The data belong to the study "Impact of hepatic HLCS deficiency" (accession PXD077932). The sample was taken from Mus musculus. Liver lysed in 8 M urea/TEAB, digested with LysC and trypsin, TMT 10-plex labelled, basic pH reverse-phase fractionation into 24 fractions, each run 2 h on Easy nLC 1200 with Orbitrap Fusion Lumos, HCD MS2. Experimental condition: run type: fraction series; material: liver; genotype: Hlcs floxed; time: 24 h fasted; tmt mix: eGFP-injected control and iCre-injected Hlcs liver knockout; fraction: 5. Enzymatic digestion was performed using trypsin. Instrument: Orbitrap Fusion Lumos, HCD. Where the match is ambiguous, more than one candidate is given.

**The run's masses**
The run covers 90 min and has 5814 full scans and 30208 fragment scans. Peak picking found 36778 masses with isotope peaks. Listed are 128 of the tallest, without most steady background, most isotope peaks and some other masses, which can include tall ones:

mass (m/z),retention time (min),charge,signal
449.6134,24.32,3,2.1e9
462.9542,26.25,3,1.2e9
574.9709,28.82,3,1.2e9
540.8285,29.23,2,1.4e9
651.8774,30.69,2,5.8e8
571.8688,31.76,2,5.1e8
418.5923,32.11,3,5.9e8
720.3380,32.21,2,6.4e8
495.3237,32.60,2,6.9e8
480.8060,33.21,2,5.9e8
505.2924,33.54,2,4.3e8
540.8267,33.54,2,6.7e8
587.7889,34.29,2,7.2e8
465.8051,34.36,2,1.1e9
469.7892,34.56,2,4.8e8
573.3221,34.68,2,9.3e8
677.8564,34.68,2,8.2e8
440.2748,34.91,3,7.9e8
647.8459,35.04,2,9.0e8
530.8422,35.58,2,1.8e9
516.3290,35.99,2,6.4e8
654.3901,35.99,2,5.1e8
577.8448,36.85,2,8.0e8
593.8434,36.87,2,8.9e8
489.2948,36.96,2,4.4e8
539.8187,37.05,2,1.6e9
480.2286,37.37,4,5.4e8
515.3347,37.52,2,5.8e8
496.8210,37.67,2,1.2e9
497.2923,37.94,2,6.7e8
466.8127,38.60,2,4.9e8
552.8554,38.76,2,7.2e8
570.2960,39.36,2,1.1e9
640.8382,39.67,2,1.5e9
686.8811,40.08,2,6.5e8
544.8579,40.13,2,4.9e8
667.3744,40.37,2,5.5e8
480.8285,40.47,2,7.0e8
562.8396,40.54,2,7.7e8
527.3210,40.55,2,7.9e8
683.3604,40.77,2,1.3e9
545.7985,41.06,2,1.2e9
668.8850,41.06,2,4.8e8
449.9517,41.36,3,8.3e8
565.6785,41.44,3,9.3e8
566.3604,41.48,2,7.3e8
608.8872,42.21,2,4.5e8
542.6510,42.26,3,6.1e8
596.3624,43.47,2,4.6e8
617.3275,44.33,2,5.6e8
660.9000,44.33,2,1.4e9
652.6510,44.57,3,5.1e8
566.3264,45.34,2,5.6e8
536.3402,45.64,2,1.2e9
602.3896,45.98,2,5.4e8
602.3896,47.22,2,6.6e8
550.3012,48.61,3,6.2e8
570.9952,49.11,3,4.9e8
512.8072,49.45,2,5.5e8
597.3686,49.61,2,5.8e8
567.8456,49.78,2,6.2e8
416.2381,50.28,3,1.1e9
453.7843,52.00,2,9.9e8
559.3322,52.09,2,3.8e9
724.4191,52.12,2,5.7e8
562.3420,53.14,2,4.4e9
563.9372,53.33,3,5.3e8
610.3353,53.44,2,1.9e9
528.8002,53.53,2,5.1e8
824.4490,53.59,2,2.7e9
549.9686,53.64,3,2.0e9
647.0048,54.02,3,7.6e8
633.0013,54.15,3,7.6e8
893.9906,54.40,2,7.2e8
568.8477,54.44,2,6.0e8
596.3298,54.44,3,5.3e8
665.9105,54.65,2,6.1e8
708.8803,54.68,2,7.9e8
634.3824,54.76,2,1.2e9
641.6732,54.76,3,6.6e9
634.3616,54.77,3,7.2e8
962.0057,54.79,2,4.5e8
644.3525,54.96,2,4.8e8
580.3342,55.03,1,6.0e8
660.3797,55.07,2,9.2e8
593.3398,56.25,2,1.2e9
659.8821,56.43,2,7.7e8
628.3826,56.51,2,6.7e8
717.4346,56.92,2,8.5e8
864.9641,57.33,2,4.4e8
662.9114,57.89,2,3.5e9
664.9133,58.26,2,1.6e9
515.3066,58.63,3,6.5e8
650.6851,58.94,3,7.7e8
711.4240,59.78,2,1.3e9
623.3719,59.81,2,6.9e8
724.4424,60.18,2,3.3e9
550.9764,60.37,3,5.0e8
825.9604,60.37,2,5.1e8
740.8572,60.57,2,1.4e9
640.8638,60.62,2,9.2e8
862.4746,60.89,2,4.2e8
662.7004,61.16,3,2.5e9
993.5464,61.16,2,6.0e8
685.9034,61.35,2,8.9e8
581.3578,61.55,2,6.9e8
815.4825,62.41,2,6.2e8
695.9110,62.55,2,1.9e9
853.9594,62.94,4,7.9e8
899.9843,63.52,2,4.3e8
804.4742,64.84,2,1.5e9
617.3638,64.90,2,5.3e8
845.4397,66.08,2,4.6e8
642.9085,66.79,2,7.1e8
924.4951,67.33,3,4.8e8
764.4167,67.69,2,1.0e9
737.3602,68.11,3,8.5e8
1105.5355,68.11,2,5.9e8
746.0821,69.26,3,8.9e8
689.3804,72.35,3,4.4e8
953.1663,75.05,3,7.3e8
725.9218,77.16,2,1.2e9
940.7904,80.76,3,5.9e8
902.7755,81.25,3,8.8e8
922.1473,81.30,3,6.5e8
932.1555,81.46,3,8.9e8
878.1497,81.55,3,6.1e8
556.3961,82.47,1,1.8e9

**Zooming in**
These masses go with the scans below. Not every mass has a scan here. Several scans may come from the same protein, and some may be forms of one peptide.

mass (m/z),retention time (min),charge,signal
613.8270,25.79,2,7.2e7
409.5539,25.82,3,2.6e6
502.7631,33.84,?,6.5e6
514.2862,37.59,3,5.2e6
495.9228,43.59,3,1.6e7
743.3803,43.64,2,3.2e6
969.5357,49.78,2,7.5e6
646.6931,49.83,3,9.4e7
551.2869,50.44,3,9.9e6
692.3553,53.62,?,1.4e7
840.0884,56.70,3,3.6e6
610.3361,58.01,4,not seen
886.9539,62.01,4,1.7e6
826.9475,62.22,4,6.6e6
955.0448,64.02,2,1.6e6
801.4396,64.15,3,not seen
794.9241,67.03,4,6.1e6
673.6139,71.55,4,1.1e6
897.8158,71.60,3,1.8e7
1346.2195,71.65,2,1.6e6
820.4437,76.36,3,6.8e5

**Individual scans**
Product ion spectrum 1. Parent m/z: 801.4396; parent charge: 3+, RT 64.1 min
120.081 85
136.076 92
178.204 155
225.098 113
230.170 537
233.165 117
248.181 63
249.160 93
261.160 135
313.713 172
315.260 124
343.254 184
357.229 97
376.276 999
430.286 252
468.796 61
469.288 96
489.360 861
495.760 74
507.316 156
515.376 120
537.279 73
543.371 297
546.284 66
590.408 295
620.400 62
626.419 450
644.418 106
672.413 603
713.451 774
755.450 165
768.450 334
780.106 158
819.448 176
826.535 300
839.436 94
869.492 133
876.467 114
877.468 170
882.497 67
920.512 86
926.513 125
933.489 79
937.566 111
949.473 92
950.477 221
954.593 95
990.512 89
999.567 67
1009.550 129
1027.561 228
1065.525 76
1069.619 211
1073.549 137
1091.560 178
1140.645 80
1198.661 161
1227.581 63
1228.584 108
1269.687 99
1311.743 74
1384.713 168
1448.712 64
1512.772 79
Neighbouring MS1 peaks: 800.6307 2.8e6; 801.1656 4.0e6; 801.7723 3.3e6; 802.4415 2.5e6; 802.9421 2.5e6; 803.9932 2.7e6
Assigned peaks:
| m/z | ion |
|---|---|
| 225.098 | int(SH) |
| 230.170 | cleaved tag |
| 313.713 | y3^2+ |
| 315.260 | a1 |
| 343.254 | b1 |
| 357.229 | y4^2+ |
| 376.276 | y1 |
| 430.286 | b2 |
| 468.796 | y6-18^2+ |
| 469.288 | y6-17^2+ |
| 489.360 | y2 |
| 515.376 | a3 |
| 543.371 | b3 |
| 626.419 | y3 |
| 644.418 | a4 |
| 672.413 | b4 |
| 713.451 | y4 |
| 755.450 | b5-64 |
| 780.106 | prec-64^3+ |
| 819.448 | b5 |
| 826.535 | y5 |
| 869.492 | b6-64 |
| 926.513 | b7-64 |
| 933.489 | b6 |
| 937.566 | y6-17 |
| 954.593 | y6 |
| 990.512 | b7 |
| 1027.561 | b8-64 |
| 1069.619 | y7 |
| 1073.549 | b8-18 |
| 1091.560 | b8 |
| 1140.645 | b9-64 |
| 1198.661 | y8 |
| 1269.687 | b10-64 |
| 1311.743 | y9 |
| 1384.713 | b11-64 |
| 1448.712 | b11 |
| 1512.772 | b12-64 |
Potential peptides:
1) [+229.1629]-ISIEM[+15.9949]NGTLEDQLSHLK[+229.1629] 0.99
Source protein: Alpha-actinin-4 (Actn4, P57780)

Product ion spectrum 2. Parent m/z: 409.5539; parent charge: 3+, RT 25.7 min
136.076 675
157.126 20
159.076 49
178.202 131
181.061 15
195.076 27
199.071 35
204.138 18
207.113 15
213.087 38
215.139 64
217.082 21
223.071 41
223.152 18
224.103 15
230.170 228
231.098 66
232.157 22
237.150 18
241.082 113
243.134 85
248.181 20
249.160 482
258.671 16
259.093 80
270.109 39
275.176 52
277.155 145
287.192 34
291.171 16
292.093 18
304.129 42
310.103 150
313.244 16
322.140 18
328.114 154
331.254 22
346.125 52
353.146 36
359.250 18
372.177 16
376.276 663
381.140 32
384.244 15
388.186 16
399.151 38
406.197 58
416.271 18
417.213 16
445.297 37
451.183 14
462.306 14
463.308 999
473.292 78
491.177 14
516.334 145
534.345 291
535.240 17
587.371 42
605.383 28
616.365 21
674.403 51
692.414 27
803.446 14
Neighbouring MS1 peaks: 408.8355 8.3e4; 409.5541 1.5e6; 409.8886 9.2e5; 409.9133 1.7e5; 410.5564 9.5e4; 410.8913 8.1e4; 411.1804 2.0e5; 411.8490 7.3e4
Assigned peaks:
| m/z | ion |
|---|---|
| 136.076 | immonium Y |
| 159.076 | int(SA) |
| 199.071 | int(ES-18) |
| 215.139 | int(IE-28) |
| 217.082 | int(ES) |
| 223.152 | y2-18^2+ |
| 230.170 | cleaved tag |
| 231.098 | int(EE-28) |
| 232.157 | y2^2+ |
| 241.082 | int(EE-18) |
| 243.134 | int(IE) |
| 249.160 | a2 |
| 258.671 | y3-18^2+ |
| 259.093 | int(EE) |
| 277.155 | b2 |
| 328.114 | int(EES-18) |
| 346.125 | int(EES) |
| 359.250 | y1-17 |
| 372.177 | int(IEE) |
| 376.276 | y1 |
| 388.186 | b3-18 |
| 406.197 | b3 |
| 445.297 | y2-18 |
| 463.308 | y2 |
| 516.334 | y3-18 |
| 534.345 | y3 |
| 535.240 | b4 |
| 587.371 | y4-18 |
| 605.383 | y4 |
| 674.403 | y5-18 |
| 692.414 | y5 |
| 803.446 | y6-18 |
Potential peptides:
1) YIEESAASK[+229.1629] 0.99
Source protein: Mitochondrial proton/calcium exchanger protein (Letm1, Q9Z2I0)

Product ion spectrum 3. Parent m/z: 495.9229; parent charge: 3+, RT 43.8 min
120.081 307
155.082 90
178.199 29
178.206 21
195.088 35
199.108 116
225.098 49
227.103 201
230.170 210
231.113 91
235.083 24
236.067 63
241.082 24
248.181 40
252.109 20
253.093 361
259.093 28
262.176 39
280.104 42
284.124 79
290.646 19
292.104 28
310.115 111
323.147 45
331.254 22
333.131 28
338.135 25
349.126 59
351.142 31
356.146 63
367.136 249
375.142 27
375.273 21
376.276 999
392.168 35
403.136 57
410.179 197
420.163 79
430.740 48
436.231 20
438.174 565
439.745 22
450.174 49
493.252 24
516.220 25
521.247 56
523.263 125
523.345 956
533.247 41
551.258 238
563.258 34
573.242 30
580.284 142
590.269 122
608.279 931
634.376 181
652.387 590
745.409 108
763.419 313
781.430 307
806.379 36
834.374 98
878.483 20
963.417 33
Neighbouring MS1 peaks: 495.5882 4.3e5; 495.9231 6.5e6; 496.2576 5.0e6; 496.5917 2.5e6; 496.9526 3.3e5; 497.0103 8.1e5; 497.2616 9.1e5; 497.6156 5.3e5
Assigned peaks:
| m/z | ion |
|---|---|
| 120.081 | immonium F |
| 155.082 | int(GP) |
| 195.088 | int(HG) |
| 199.108 | int(PE-28) |
| 225.098 | a2 |
| 227.103 | int(PE) |
| 230.170 | cleaved tag |
| 235.083 | b2-18 |
| 241.082 | int(EE-18) |
| 252.109 | int(HGG) |
| 253.093 | b2 |
| 259.093 | int(EE) |
| 262.176 | y2^2+ |
| 284.124 | int(GPE) |
| 292.104 | b3-18 |
| 310.115 | b3 |
| 323.147 | int(HGGA) |
| 338.135 | int(PEE-18) |
| 349.126 | b4-18 |
| 356.146 | int(PEE) |
| 367.136 | b4 |
| 376.276 | y1 |
| 410.179 | a5 |
| 420.163 | b5-18 |
| 430.740 | y5-18^2+ |
| 438.174 | b5 |
| 439.745 | y5^2+ |
| 523.263 | a6 |
| 523.345 | y2 |
| 533.247 | b6-18 |
| 551.258 | b6 |
| 580.284 | a7 |
| 590.269 | b7-18 |
| 608.279 | b7 |
| 634.376 | y3-18 |
| 652.387 | y3 |
| 763.419 | y4-18 |
| 781.430 | y4 |
| 806.379 | a9 |
| 834.374 | b9 |
| 878.483 | y5 |
| 963.417 | b10 |
Potential peptides:
1) DHGGALGPEEFK[+229.1629] 0.99
Source protein: Alpha-actinin-4 (Actn4, P57780)

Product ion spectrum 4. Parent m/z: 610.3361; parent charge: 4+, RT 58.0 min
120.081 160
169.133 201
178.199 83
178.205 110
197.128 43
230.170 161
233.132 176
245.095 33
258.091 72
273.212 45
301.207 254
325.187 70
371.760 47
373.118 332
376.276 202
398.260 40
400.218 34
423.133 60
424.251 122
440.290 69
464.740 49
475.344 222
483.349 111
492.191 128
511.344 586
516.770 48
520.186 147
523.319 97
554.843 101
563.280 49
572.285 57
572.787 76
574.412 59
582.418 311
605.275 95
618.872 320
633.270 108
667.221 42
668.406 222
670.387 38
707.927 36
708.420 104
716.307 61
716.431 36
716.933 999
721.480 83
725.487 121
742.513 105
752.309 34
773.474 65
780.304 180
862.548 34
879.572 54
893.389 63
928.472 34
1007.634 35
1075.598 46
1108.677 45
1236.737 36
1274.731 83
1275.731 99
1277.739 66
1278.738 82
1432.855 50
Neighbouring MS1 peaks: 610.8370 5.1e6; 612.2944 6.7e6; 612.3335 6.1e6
Assigned peaks:
| m/z | ion |
|---|---|
| 120.081 | immonium F |
| 197.128 | b2-64 |
| 230.170 | cleaved tag |
| 233.132 | a2 |
| 258.091 | int(PC[+57.0215]) |
| 325.187 | int(PVQ) |
| 371.760 | y4^2+ |
| 373.118 | int(PC[+57.0215]D) |
| 376.276 | y1 |
| 423.133 | int(C[+57.0215]DF) |
| 440.290 | y5^2+ |
| 520.186 | int(PC[+57.0215]DF) |
| 554.843 | y7^2+ |
| 618.872 | y8^2+ |
| 633.270 | int(PC[+57.0215]DFL) |
| 668.406 | y9^2+ |
| 707.927 | y10-18^2+ |
| 708.420 | y10-17^2+ |
| 716.307 | b6-64 |
| 716.933 | y10^2+ |
| 725.487 | y4-17 |
| 742.513 | y4 |
| 752.309 | a6 |
| 773.474 | y11^2+ |
| 780.304 | b6 |
| 862.548 | y5-17 |
| 879.572 | y5 |
| 893.389 | b7 |
| 1007.634 | y6 |
| 1108.677 | y7 |
| 1236.737 | y8 |
| 1432.855 | y10 |
Potential peptides:
1) M[+15.9949]IPC[+57.0215]DFLIPVQTQHPIRK[+229.1629] 0.95
2) MIP[+15.9949]C[+57.0215]DFLIPVQTQHPIRK[+229.1629] 0.05
Positional isomers that this scan does not fully resolve.
Source protein: Glucose-6-phosphate isomerase (Gpi, P06745)

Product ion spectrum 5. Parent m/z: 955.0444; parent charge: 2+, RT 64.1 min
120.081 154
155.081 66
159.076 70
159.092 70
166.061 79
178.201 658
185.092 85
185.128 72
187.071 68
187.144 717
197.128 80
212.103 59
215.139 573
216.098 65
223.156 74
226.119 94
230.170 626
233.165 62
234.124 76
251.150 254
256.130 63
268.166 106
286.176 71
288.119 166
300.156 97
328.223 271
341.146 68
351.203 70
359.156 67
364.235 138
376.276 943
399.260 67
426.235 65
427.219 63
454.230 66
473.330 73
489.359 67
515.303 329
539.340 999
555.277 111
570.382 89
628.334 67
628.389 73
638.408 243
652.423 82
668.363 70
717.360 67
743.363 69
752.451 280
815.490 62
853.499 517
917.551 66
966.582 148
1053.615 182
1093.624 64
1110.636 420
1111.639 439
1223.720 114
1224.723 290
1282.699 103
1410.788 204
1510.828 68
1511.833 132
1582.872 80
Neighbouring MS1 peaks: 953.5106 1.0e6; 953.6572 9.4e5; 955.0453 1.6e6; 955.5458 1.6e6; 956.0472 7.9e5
Assigned peaks:
| m/z | ion |
|---|---|
| 159.076 | int(TG) |
| 185.128 | int(LA) |
| 187.071 | int(GE) |
| 187.144 | a2 |
| 197.128 | b2-18 |
| 215.139 | b2 |
| 216.098 | int(TN) |
| 230.170 | cleaved tag |
| 268.166 | int(LAT-18) |
| 286.176 | int(LAT) |
| 288.119 | int(TGE) |
| 300.156 | int(GEL) |
| 328.223 | b3 |
| 359.156 | int(ATGE) |
| 376.276 | y1 |
| 399.260 | b4 |
| 539.340 | y2 |
| 638.408 | y3 |
| 668.363 | b7-18 |
| 752.451 | y4 |
| 853.499 | y5 |
| 966.582 | y6 |
| 1053.615 | y7 |
| 1110.636 | y8 |
| 1111.639 | y8 13C |
| 1223.720 | y9 |
| 1510.828 | y12 |
Potential peptides:
1) TILATGELGSLTNVYK[+229.1629] 0.99
Source protein: Deoxyribose-phosphate aldolase (Dera, Q91YP3)

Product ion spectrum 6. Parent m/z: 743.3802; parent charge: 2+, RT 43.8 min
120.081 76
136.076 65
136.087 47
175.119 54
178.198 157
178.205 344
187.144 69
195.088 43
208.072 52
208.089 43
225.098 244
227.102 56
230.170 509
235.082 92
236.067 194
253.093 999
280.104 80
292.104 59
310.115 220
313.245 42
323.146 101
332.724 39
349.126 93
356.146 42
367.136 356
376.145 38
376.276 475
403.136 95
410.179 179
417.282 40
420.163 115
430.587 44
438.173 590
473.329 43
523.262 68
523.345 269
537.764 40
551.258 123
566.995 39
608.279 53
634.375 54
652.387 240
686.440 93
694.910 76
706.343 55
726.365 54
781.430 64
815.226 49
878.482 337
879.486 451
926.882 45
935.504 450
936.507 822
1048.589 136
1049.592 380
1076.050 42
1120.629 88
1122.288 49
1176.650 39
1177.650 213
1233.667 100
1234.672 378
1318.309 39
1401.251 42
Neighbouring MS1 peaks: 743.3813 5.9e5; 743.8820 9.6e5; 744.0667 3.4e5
Same neutral mass as scan 3, at another charge and at about the same time. Recurring here: that scan's b5, b6, b7, y1, y2, y3, y4 and y5.
Assigned peaks:
| m/z | ion |
|---|---|
| 120.081 | immonium F |
| 195.088 | int(HG) |
| 225.098 | a2 |
| 227.102 | int(PE) |
| 230.170 | cleaved tag |
| 235.082 | b2-18 |
| 253.093 | b2 |
| 292.104 | b3-18 |
| 310.115 | b3 |
| 323.146 | int(HGGA) |
| 349.126 | b4-18 |
| 356.146 | int(PEE) |
| 367.136 | b4 |
| 376.276 | y1 |
| 410.179 | a5 |
| 420.163 | b5-18 |
| 438.173 | b5 |
| 523.262 | a6 |
| 523.345 | y2 |
| 551.258 | b6 |
| 608.279 | b7 |
| 634.375 | y3-18 |
| 652.387 | y3 |
| 781.430 | y4 |
| 878.482 | y5 |
| 935.504 | y6 |
| 1048.589 | y7 |
| 1176.650 | y9 |
| 1233.667 | y10 |
Potential peptides:
1) DHGGALGPEEFK[+229.1629] 0.99
Source protein: Alpha-actinin-4 (Actn4, P57780)

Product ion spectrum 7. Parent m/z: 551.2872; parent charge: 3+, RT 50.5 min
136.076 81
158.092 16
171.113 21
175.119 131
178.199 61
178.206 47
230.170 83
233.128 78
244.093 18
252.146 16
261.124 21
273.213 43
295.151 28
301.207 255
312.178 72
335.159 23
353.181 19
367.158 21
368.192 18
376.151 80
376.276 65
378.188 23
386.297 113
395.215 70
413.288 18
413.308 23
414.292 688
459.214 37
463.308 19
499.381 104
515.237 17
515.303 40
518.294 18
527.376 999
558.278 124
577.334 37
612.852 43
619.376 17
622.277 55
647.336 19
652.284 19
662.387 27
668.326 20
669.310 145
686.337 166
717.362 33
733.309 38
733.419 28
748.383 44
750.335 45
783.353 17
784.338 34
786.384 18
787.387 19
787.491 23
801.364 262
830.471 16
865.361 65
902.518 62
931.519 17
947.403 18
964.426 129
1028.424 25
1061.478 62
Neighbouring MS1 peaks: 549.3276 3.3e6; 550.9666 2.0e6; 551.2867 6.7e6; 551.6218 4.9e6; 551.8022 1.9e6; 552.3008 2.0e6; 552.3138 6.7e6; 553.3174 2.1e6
Assigned peaks:
| m/z | ion |
|---|---|
| 136.076 | immonium Y |
| 158.092 | y1-17 |
| 175.119 | y1 |
| 230.170 | cleaved tag |
| 233.128 | int(PY-28) |
| 244.093 | int(DQ) |
| 261.124 | int(PY) |
| 273.213 | a1 |
| 295.151 | y2-17 |
| 301.207 | b1 |
| 312.178 | y2 |
| 367.158 | y5-17^2+ |
| 376.151 | int(PYD) |
| 386.297 | a2 |
| 395.215 | y3-64 |
| 414.292 | b2 |
| 459.214 | y3 |
| 499.381 | a3 |
| 527.376 | b3 |
| 558.278 | y4-64 |
| 622.277 | y4 |
| 686.337 | y5-64 |
| 733.309 | y5-17 |
| 750.335 | y5 |
| 787.491 | b5 |
| 801.364 | y6-64 |
| 865.361 | y6 |
| 902.518 | b6 |
| 964.426 | y7-64 |
| 1028.424 | y7 |
| 1061.478 | y8-64 |
Potential peptides:
1) [+229.1629]-ALLPYDQYM[+15.9949]HR 0.99
Source protein: Glucose-6-phosphate isomerase (Gpi, P06745)

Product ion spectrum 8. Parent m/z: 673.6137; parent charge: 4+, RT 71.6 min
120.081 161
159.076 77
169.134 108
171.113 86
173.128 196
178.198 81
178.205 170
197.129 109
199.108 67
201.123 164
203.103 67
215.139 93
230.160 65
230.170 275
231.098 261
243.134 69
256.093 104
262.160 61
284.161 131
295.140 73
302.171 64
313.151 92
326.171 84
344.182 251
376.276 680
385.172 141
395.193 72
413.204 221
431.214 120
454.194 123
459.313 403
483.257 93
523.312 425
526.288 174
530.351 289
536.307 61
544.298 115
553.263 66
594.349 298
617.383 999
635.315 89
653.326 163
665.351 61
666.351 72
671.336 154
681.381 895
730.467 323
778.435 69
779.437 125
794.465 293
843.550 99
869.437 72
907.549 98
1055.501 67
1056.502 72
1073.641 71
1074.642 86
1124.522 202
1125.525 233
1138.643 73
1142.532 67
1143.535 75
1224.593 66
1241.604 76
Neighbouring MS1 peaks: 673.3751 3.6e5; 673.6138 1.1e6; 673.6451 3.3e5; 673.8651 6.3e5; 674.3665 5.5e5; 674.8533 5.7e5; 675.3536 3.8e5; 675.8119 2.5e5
Assigned peaks:
| m/z | ion |
|---|---|
| 171.113 | b2 |
| 230.160 | y2-64^2+ |
| 230.170 | cleaved tag |
| 262.160 | y2^2+ |
| 284.161 | int(SIT-18) |
| 295.140 | int(PSQ-18) |
| 302.171 | int(SIT) |
| 313.151 | int(PSQ) |
| 326.171 | int(ITE-18) |
| 344.182 | int(ITE) |
| 376.276 | y1 |
| 385.172 | int(PTGE) |
| 431.214 | int(SITE) |
| 459.313 | y2-64 |
| 483.257 | b5 |
| 523.312 | y2 |
| 530.351 | y3-64 |
| 553.263 | b6-17 |
| 594.349 | y3 |
| 617.383 | y4-64 |
| 653.326 | b7-18 |
| 671.336 | b7 |
| 681.381 | y4 |
| 730.467 | y5-64 |
| 794.465 | y5 |
| 843.550 | y6-64 |
| 869.437 | b9 |
| 907.549 | y6 |
| 1055.501 | b11 |
| 1056.502 | b11 13C |
| 1073.641 | y8-64 |
| 1074.642 | y8-64 13C |
| 1124.522 | b12-18 |
| 1125.525 | b12-18 13C |
| 1142.532 | b12 |
| 1143.535 | b12 13C |
| 1241.604 | b13 |
Potential peptides:
1) LGPSQSTPTGESVISITELISAM[+15.9949]K[+229.1629] 0.99
Source protein: Mitochondrial proton/calcium exchanger protein (Letm1, Q9Z2I0)

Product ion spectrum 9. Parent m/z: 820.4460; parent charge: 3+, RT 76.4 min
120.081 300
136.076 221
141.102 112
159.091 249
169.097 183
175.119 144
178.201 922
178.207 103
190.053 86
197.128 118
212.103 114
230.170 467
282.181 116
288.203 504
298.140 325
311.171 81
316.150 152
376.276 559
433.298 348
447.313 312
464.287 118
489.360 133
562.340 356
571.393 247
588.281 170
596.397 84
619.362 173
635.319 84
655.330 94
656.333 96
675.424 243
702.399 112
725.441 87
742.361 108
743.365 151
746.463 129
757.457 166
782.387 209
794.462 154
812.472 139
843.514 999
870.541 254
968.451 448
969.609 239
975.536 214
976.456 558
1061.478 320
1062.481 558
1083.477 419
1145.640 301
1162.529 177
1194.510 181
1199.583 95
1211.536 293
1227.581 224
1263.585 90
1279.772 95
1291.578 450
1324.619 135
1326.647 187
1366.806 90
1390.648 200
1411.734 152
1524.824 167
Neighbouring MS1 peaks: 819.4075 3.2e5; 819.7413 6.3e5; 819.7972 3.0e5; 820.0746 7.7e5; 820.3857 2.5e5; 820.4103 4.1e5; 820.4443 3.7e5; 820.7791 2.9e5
Assigned peaks:
| m/z | ion |
|---|---|
| 136.076 | immonium Y |
| 159.091 | immonium W |
| 190.053 | b1 |
| 230.170 | cleaved tag |
| 282.181 | int(LPA) |
| 376.276 | y1 |
| 433.298 | y2 |
| 562.340 | y3 |
| 588.281 | b4 |
| 675.424 | y4 |
| 743.365 | b11-18^2+ |
| 746.463 | y5 |
| 843.514 | y6 |
| 976.456 | b7 |
| 1162.529 | b8 |
| 1227.581 | b9-64 |
| 1263.585 | a9 |
| 1279.772 | y10-18 |
| 1291.578 | b9 |
| 1326.647 | b10-64 |
| 1390.648 | b10 |
Potential peptides:
1) [+42.0106]-M[+15.9949]ELRPYQWEVILPALEGK[+229.1629] 0.99
Source protein: ATP-dependent RNA helicase DHX58 (Dhx58, Q99J87)

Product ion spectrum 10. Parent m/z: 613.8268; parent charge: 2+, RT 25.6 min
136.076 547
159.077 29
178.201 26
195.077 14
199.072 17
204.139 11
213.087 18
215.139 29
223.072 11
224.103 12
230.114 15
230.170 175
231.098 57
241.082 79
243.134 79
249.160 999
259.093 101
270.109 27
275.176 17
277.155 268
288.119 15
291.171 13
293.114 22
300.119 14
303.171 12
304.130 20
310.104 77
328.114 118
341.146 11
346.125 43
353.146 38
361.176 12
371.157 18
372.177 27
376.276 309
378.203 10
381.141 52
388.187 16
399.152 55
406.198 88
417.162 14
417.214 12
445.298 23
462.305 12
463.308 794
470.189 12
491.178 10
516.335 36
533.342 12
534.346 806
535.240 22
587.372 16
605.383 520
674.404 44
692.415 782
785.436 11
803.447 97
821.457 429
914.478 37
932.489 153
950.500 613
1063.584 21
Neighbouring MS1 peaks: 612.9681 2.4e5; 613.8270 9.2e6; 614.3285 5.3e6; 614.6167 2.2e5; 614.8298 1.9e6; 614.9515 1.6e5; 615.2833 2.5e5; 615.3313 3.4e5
Same neutral mass as scan 2, in a different charge state and at about the same time. The peaks in common include that scan's b2, b3, b4, y1, y2, y3, y4 and y5.
Assigned peaks:
| m/z | ion |
|---|---|
| 136.076 | immonium Y |
| 159.077 | int(SA) |
| 215.139 | int(IE-28) |
| 230.114 | int(SAA) |
| 230.170 | cleaved tag |
| 231.098 | int(EE-28) |
| 241.082 | int(EE-18) |
| 243.134 | int(IE) |
| 249.160 | a2 |
| 259.093 | int(EE) |
| 270.109 | int(ESA-18) |
| 277.155 | b2 |
| 288.119 | int(ESA) |
| 328.114 | int(EES-18) |
| 346.125 | int(EES) |
| 372.177 | int(IEE) |
| 376.276 | y1 |
| 378.203 | a3 |
| 388.187 | b3-18 |
| 406.198 | b3 |
| 417.162 | int(EESA) |
| 445.298 | y2-18 |
| 463.308 | y2 |
| 516.335 | y3-18 |
| 534.346 | y3 |
| 535.240 | b4 |
| 587.372 | y4-18 |
| 605.383 | y4 |
| 674.404 | y5-18 |
| 692.415 | y5 |
| 803.447 | y6-18 |
| 821.457 | y6 |
| 932.489 | y7-18 |
| 950.500 | y7 |
| 1063.584 | y8 |
Potential peptides:
1) YIEESAASK[+229.1629] 0.99
Source protein: Mitochondrial proton/calcium exchanger protein (Letm1, Q9Z2I0)

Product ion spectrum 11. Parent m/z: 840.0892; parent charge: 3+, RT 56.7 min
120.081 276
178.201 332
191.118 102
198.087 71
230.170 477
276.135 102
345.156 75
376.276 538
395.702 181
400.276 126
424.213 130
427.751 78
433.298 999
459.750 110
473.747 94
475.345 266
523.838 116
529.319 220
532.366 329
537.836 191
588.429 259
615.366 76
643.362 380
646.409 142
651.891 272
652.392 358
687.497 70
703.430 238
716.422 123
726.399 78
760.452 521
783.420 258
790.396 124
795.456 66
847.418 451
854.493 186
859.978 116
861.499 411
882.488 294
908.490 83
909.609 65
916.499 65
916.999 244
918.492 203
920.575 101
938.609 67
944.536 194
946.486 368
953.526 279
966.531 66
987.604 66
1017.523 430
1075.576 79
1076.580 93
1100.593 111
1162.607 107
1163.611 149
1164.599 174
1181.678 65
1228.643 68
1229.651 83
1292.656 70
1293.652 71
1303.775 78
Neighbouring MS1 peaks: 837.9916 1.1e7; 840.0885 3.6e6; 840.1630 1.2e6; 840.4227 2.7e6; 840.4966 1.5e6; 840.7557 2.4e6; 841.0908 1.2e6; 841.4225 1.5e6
Assigned peaks:
| m/z | ion |
|---|---|
| 120.081 | immonium F |
| 230.170 | cleaved tag |
| 276.135 | int(FQ) |
| 376.276 | y1 |
| 400.276 | b2 |
| 433.298 | y2 |
| 529.319 | b3 |
| 532.366 | y3 |
| 615.366 | a4 |
| 643.362 | b4 |
| 646.409 | y4 |
| 703.430 | y5 |
| 726.399 | b5-64 |
| 760.452 | y6 |
| 783.420 | b6-64 |
| 790.396 | b5 |
| 847.418 | b6 |
| 861.499 | y7 |
| 882.488 | b7-64 |
| 918.492 | a7 |
| 944.536 | y8-64 |
| 946.486 | b7 |
| 953.526 | b8-64 |
| 1017.523 | b8 |
| 1075.576 | y9-64 |
| 1076.580 | y9-64 13C |
| 1100.593 | b9-64 |
| 1162.607 | y10-64 |
| 1163.611 | y10-64 13C |
| 1164.599 | b9 |
| 1292.656 | b10 |
| 1293.652 | b10 13C |
Potential peptides:
1) [+229.1629]-GLENM[+15.9949]GVAFQSMM[+15.9949]TGGNVGK[+229.1629] 0.50
2) [+229.1629]-GLENM[+15.9949]GVAFQSM[+15.9949]MTGGNVGK[+229.1629] 0.50
Positional isomers that this scan does not fully resolve.
Source protein: Prostaglandin reductase 2 (Ptgr2, Q8VDQ1)

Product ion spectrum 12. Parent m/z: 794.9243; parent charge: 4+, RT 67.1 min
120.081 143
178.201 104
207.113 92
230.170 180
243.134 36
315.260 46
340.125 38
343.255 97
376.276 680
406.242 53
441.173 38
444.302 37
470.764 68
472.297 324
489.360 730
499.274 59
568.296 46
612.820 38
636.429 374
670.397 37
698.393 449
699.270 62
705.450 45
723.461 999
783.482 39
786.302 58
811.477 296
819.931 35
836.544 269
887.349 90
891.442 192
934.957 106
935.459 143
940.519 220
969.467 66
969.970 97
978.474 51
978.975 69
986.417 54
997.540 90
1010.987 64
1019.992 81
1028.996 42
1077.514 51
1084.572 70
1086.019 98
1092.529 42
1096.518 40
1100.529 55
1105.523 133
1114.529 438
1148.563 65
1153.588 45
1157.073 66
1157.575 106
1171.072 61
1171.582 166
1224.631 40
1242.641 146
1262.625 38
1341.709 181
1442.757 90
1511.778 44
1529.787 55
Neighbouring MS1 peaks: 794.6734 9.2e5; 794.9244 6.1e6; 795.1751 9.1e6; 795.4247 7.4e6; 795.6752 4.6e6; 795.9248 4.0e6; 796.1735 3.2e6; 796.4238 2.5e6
Assigned peaks:
| m/z | ion |
|---|---|
| 120.081 | immonium F |
| 230.170 | cleaved tag |
| 243.134 | int(EL) |
| 315.260 | a1 |
| 340.125 | int(SHD) |
| 343.255 | b1 |
| 376.276 | y1 |
| 441.173 | int(TSHD) |
| 444.302 | a2 |
| 472.297 | b2 |
| 489.360 | y2 |
| 636.429 | y3 |
| 670.397 | a4 |
| 698.393 | b4 |
| 705.450 | y4-18 |
| 723.461 | y4 |
| 783.482 | a5 |
| 811.477 | b5 |
| 836.544 | y5 |
| 891.442 | b15^2+ |
| 934.957 | b16^2+ |
| 935.459 | b16^2+ 13C |
| 940.519 | b6 |
| 969.467 | b17-18^2+ |
| 969.970 | b17-18^2+ 13C |
| 978.474 | b17^2+ |
| 978.975 | b17^2+ 13C |
| 997.540 | b7 |
| 1019.992 | b18-18^2+ |
| 1028.996 | b18^2+ |
| 1077.514 | b19-17^2+ |
| 1084.572 | b8 |
| 1086.019 | b19^2+ |
| 1105.523 | b20-18^2+ |
| 1114.529 | b20^2+ |
| 1153.588 | b9-18 |
| 1171.072 | b21^2+ |
| 1171.582 | b21^2+ 13C |
| 1224.631 | b10-18 |
| 1242.641 | b10 |
| 1262.625 | b23-17^2+ |
| 1341.709 | b11 |
| 1442.757 | b12 |
| 1511.778 | b13-18 |
| 1529.787 | b13 |
Potential peptides:
1) [+229.1629]-IEPELEGSSAVTSHDSSTNGLISFIK[+229.1629] 0.99
Source protein: Glucose-6-phosphate isomerase (Gpi, P06745)

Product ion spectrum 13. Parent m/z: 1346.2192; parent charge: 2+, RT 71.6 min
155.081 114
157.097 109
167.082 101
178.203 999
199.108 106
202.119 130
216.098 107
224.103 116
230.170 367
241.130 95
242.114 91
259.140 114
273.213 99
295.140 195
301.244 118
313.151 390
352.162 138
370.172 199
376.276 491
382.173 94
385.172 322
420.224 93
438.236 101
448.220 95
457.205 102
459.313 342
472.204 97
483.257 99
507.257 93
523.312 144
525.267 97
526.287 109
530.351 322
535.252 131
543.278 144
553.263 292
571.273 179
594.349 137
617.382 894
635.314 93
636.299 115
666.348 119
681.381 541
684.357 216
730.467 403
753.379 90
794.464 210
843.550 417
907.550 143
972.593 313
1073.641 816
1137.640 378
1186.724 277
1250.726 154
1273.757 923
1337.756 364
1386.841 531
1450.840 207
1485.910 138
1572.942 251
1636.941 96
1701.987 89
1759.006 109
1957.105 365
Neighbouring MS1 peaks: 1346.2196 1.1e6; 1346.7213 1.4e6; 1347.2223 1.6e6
Same neutral mass as scan 8, at another charge and at about the same time. The peaks in common include that scan's b5, y1, y2, y3, y4, y5 and y6.
Assigned peaks:
| m/z | ion |
|---|---|
| 224.103 | int(GPS-18) |
| 230.170 | cleaved tag |
| 242.114 | int(GPS) |
| 295.140 | int(PSQ-18) |
| 313.151 | int(PSQ) |
| 370.172 | int(GPSQ) |
| 376.276 | y1 |
| 385.172 | int(PTGE) |
| 459.313 | y2-64 |
| 472.204 | int(PTGES) |
| 483.257 | b5 |
| 523.312 | y2 |
| 530.351 | y3-64 |
| 553.263 | b6-17 |
| 571.273 | int(PTGESV) |
| 594.349 | y3 |
| 617.382 | y4-64 |
| 681.381 | y4 |
| 730.467 | y5-64 |
| 794.464 | y5 |
| 843.550 | y6-64 |
| 907.550 | y6 |
| 972.593 | y7-64 |
| 1073.641 | y8-64 |
| 1137.640 | y8 |
| 1186.724 | y9-64 |
| 1250.726 | y9 |
| 1273.757 | y10-64 |
| 1337.756 | y10 |
| 1386.841 | y11-64 |
| 1450.840 | y11 |
| 1485.910 | y12-64 |
| 1572.942 | y13-64 |
| 1636.941 | y13 |
| 1701.987 | y14-64 |
| 1759.006 | y15-64 |
| 1957.105 | y17-64 |
Potential peptides:
1) LGPSQSTPTGESVISITELISAM[+15.9949]K[+229.1629] 0.99
Source protein: Mitochondrial proton/calcium exchanger protein (Letm1, Q9Z2I0)

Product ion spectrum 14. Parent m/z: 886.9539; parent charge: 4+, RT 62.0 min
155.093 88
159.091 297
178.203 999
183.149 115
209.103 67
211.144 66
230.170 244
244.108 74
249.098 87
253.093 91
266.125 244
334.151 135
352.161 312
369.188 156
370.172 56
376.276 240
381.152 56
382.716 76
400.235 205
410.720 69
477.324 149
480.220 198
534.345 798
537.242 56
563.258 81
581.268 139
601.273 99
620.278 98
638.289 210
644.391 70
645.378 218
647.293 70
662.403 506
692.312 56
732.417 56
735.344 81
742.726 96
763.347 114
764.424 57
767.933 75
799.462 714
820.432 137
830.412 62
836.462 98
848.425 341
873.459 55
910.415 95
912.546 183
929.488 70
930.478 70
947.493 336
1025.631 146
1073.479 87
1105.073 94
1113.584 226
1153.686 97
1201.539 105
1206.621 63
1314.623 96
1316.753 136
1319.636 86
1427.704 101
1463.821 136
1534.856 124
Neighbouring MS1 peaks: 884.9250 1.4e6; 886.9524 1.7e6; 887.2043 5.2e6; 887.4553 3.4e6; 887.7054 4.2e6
Assigned peaks:
| m/z | ion |
|---|---|
| 159.091 | immonium W |
| 183.149 | int(PI-28) |
| 209.103 | int(HA) |
| 211.144 | int(PI) |
| 230.170 | cleaved tag |
| 244.108 | int(WG) |
| 253.093 | int(DH) |
| 266.125 | int(HQ) |
| 334.151 | b3-18 |
| 352.161 | b3 |
| 370.172 | int(PGTN) |
| 376.276 | y1 |
| 381.152 | int(DHQ) |
| 400.235 | y5^2+ |
| 477.324 | y2 |
| 480.220 | b4 |
| 534.345 | y3 |
| 563.258 | b5-18 |
| 581.268 | b5 |
| 620.278 | b6-18 |
| 638.289 | b6 |
| 644.391 | y4-18 |
| 645.378 | y4-17 |
| 662.403 | y4 |
| 732.417 | y10^2+ |
| 735.344 | b7 |
| 742.726 | y18^3+ |
| 767.933 | y11^2+ |
| 799.462 | y5 |
| 820.432 | a8 |
| 830.412 | b8-18 |
| 836.462 | y12^2+ |
| 848.425 | b8 |
| 912.546 | y6 |
| 929.488 | b9-18 |
| 947.493 | b9 |
| 1025.631 | y7 |
| 1105.073 | y18-17^2+ |
| 1113.584 | y18^2+ |
| 1153.686 | y8 |
| 1206.621 | y20^2+ |
| 1316.753 | y9 |
| 1319.636 | b12 |
| 1463.821 | y10 |
| 1534.856 | y11 |
Potential peptides:
1) VDHQTGPIVWGEPGTNGQHAFYQLIHQGTK[+229.1629] 0.99
Source protein: Glucose-6-phosphate isomerase (Gpi, P06745)

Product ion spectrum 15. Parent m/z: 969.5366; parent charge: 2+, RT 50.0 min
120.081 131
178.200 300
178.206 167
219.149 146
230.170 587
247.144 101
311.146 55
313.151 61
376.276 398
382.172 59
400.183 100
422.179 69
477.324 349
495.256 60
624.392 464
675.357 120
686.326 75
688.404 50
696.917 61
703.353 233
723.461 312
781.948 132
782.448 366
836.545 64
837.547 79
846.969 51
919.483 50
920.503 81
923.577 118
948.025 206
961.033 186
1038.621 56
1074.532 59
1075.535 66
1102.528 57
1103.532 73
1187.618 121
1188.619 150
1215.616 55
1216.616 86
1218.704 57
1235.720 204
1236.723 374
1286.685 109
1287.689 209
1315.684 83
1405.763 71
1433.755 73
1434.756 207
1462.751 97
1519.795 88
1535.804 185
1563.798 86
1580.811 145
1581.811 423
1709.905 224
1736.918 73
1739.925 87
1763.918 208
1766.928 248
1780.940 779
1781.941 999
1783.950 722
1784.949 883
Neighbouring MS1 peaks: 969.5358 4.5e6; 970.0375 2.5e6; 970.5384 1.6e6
Assigned peaks:
| m/z | ion |
|---|---|
| 120.081 | immonium F |
| 219.149 | a2 |
| 230.170 | cleaved tag |
| 247.144 | b2 |
| 313.151 | int(PTN) |
| 376.276 | y1 |
| 400.183 | int(PTNS) |
| 477.324 | y2 |
| 624.392 | y3 |
| 675.357 | a6 |
| 686.326 | b6-17 |
| 703.353 | b6 |
| 723.461 | y4 |
| 781.948 | y12^2+ |
| 836.545 | y5 |
| 923.577 | y6 |
| 1074.532 | a10 |
| 1075.535 | a10 13C |
| 1102.528 | b10 |
| 1103.532 | b10 13C |
| 1187.618 | a11 |
| 1188.619 | a11 13C |
| 1215.616 | b11 |
| 1218.704 | y9-17 |
| 1235.720 | y9 |
Potential peptides:
1) VFEGNRPTNSIVFTK[+229.1629] 0.99
Source protein: Glucose-6-phosphate isomerase (Gpi, P06745)

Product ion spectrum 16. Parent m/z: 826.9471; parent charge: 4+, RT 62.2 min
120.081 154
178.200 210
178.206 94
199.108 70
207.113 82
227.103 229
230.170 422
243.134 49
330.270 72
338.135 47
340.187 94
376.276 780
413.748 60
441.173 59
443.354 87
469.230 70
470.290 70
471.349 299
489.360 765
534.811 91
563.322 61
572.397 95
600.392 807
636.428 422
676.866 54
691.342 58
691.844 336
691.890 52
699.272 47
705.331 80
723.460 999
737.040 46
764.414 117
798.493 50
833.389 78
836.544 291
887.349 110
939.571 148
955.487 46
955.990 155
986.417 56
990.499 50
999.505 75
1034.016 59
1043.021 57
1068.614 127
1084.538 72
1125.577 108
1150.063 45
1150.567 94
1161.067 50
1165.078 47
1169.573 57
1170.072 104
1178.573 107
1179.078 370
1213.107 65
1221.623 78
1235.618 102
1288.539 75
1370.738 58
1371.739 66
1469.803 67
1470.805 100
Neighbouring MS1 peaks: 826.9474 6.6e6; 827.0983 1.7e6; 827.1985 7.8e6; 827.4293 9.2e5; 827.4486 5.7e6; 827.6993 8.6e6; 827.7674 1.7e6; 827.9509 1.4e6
Relative to scan 12, this peptide measures about 128.09 Da heavier. The peaks in common include that scan's y1, y2, y3, y4 and y5. Moved by the same mass: scan 12's b1 to 471.349 (b2 here), b2 to 600.392 (b3 here), b5 to 939.571 (b6 here), b6 to 1068.614 (b7 here), b10 to 1370.738 (b11 here).
Assigned peaks:
| m/z | ion |
|---|---|
| 120.081 | immonium F |
| 199.108 | int(EP-28) |
| 227.103 | int(EP) |
| 230.170 | cleaved tag |
| 243.134 | int(IE) |
| 330.270 | a1 |
| 340.187 | int(IEP) |
| 376.276 | y1 |
| 413.748 | b5^2+ |
| 441.173 | int(TSHD) |
| 443.354 | a2 |
| 469.230 | int(IEPE) |
| 470.290 | b6^2+ |
| 471.349 | b2 |
| 489.360 | y2 |
| 534.811 | b7^2+ |
| 563.322 | b8^2+ |
| 572.397 | a3 |
| 600.392 | b3 |
| 636.428 | y3 |
| 676.866 | b11-18^2+ |
| 723.460 | y4 |
| 836.544 | y5 |
| 939.571 | b6 |
| 955.487 | b16^2+ |
| 990.499 | b17-17^2+ |
| 1034.016 | b18-17^2+ |
| 1068.614 | b7 |
| 1084.538 | b19-17^2+ |
| 1150.063 | b20^2+ |
| 1150.567 | b20^2+ 13C |
| 1169.573 | b21-18^2+ |
| 1170.072 | b21-17^2+ |
| 1178.573 | b21^2+ |
| 1370.738 | b11 |
| 1371.739 | b11 13C |
| 1469.803 | b12 |
| 1470.805 | b12 13C |
Potential peptides:
1) K[+229.1629]IEPELEGSSAVTSHDSSTNGLISFIK[+229.1629] 0.70
2) [+229.1629]-KIEPELEGSSAVTSHDSSTNGLISFIK[+229.1629] 0.30
Positional isomers that this scan does not fully resolve.
Source protein: Glucose-6-phosphate isomerase (Gpi, P06745)

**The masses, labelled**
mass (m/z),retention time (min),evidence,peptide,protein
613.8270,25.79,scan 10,YIEESAASK[+229.1629],Letm1
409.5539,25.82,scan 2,YIEESAASK[+229.1629],Letm1
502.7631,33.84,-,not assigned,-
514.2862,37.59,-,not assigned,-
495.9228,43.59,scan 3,DHGGALGPEEFK[+229.1629],Actn4
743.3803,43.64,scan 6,DHGGALGPEEFK[+229.1629],Actn4
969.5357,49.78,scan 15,VFEGNRPTNSIVFTK[+229.1629],Gpi
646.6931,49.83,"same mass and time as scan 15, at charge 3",VFEGNRPTNSIVFTK[+229.1629],Gpi
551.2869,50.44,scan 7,[+229.1629]-ALLPYDQYM[+15.9949]HR,Gpi
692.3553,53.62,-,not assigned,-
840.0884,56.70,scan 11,[+229.1629]-GLENM[+15.9949]GVAFQSMM[+15.9949]TGGNVGK[+229.1629] (site uncertain),Ptgr2
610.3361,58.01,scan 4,M[+15.9949]IPC[+57.0215]DFLIPVQTQHPIRK[+229.1629] (site uncertain),Gpi
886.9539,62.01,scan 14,VDHQTGPIVWGEPGTNGQHAFYQLIHQGTK[+229.1629],Gpi
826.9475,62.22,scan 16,K[+229.1629]IEPELEGSSAVTSHDSSTNGLISFIK[+229.1629] (site uncertain),Gpi
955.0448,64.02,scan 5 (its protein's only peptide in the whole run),TILATGELGSLTNVYK[+229.1629],Dera (rests on one peptide)
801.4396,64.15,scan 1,[+229.1629]-ISIEM[+15.9949]NGTLEDQLSHLK[+229.1629],Actn4
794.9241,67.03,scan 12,[+229.1629]-IEPELEGSSAVTSHDSSTNGLISFIK[+229.1629],Gpi
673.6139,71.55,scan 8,LGPSQSTPTGESVISITELISAM[+15.9949]K[+229.1629],Letm1
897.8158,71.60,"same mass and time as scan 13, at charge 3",LGPSQSTPTGESVISITELISAM[+15.9949]K[+229.1629],Letm1
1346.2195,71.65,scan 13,LGPSQSTPTGESVISITELISAM[+15.9949]K[+229.1629],Letm1
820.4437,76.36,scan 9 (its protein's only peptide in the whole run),[+42.0106]-M[+15.9949]ELRPYQWEVILPALEGK[+229.1629],Dhx58 (rests on one peptide)

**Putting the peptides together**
- Scans 1, 3 and 6: 2 peptides of Alpha-actinin-4 (Actn4, P57780). These scans cover residues 676-692 and 781-792 of its 912 residues.
- Scans 2, 8, 10 and 13: 2 peptides of Mitochondrial proton/calcium exchanger protein (Letm1, Q9Z2I0). These scans cover residues 597-605 and 634-657 of its 738 residues.
- Scans 4, 7, 12, 14, 15 and 16: 6 peptides of Glucose-6-phosphate isomerase (Gpi, P06745). These scans cover residues 337-347, 371-418, 467-481 and 524-550 of its 558 residues.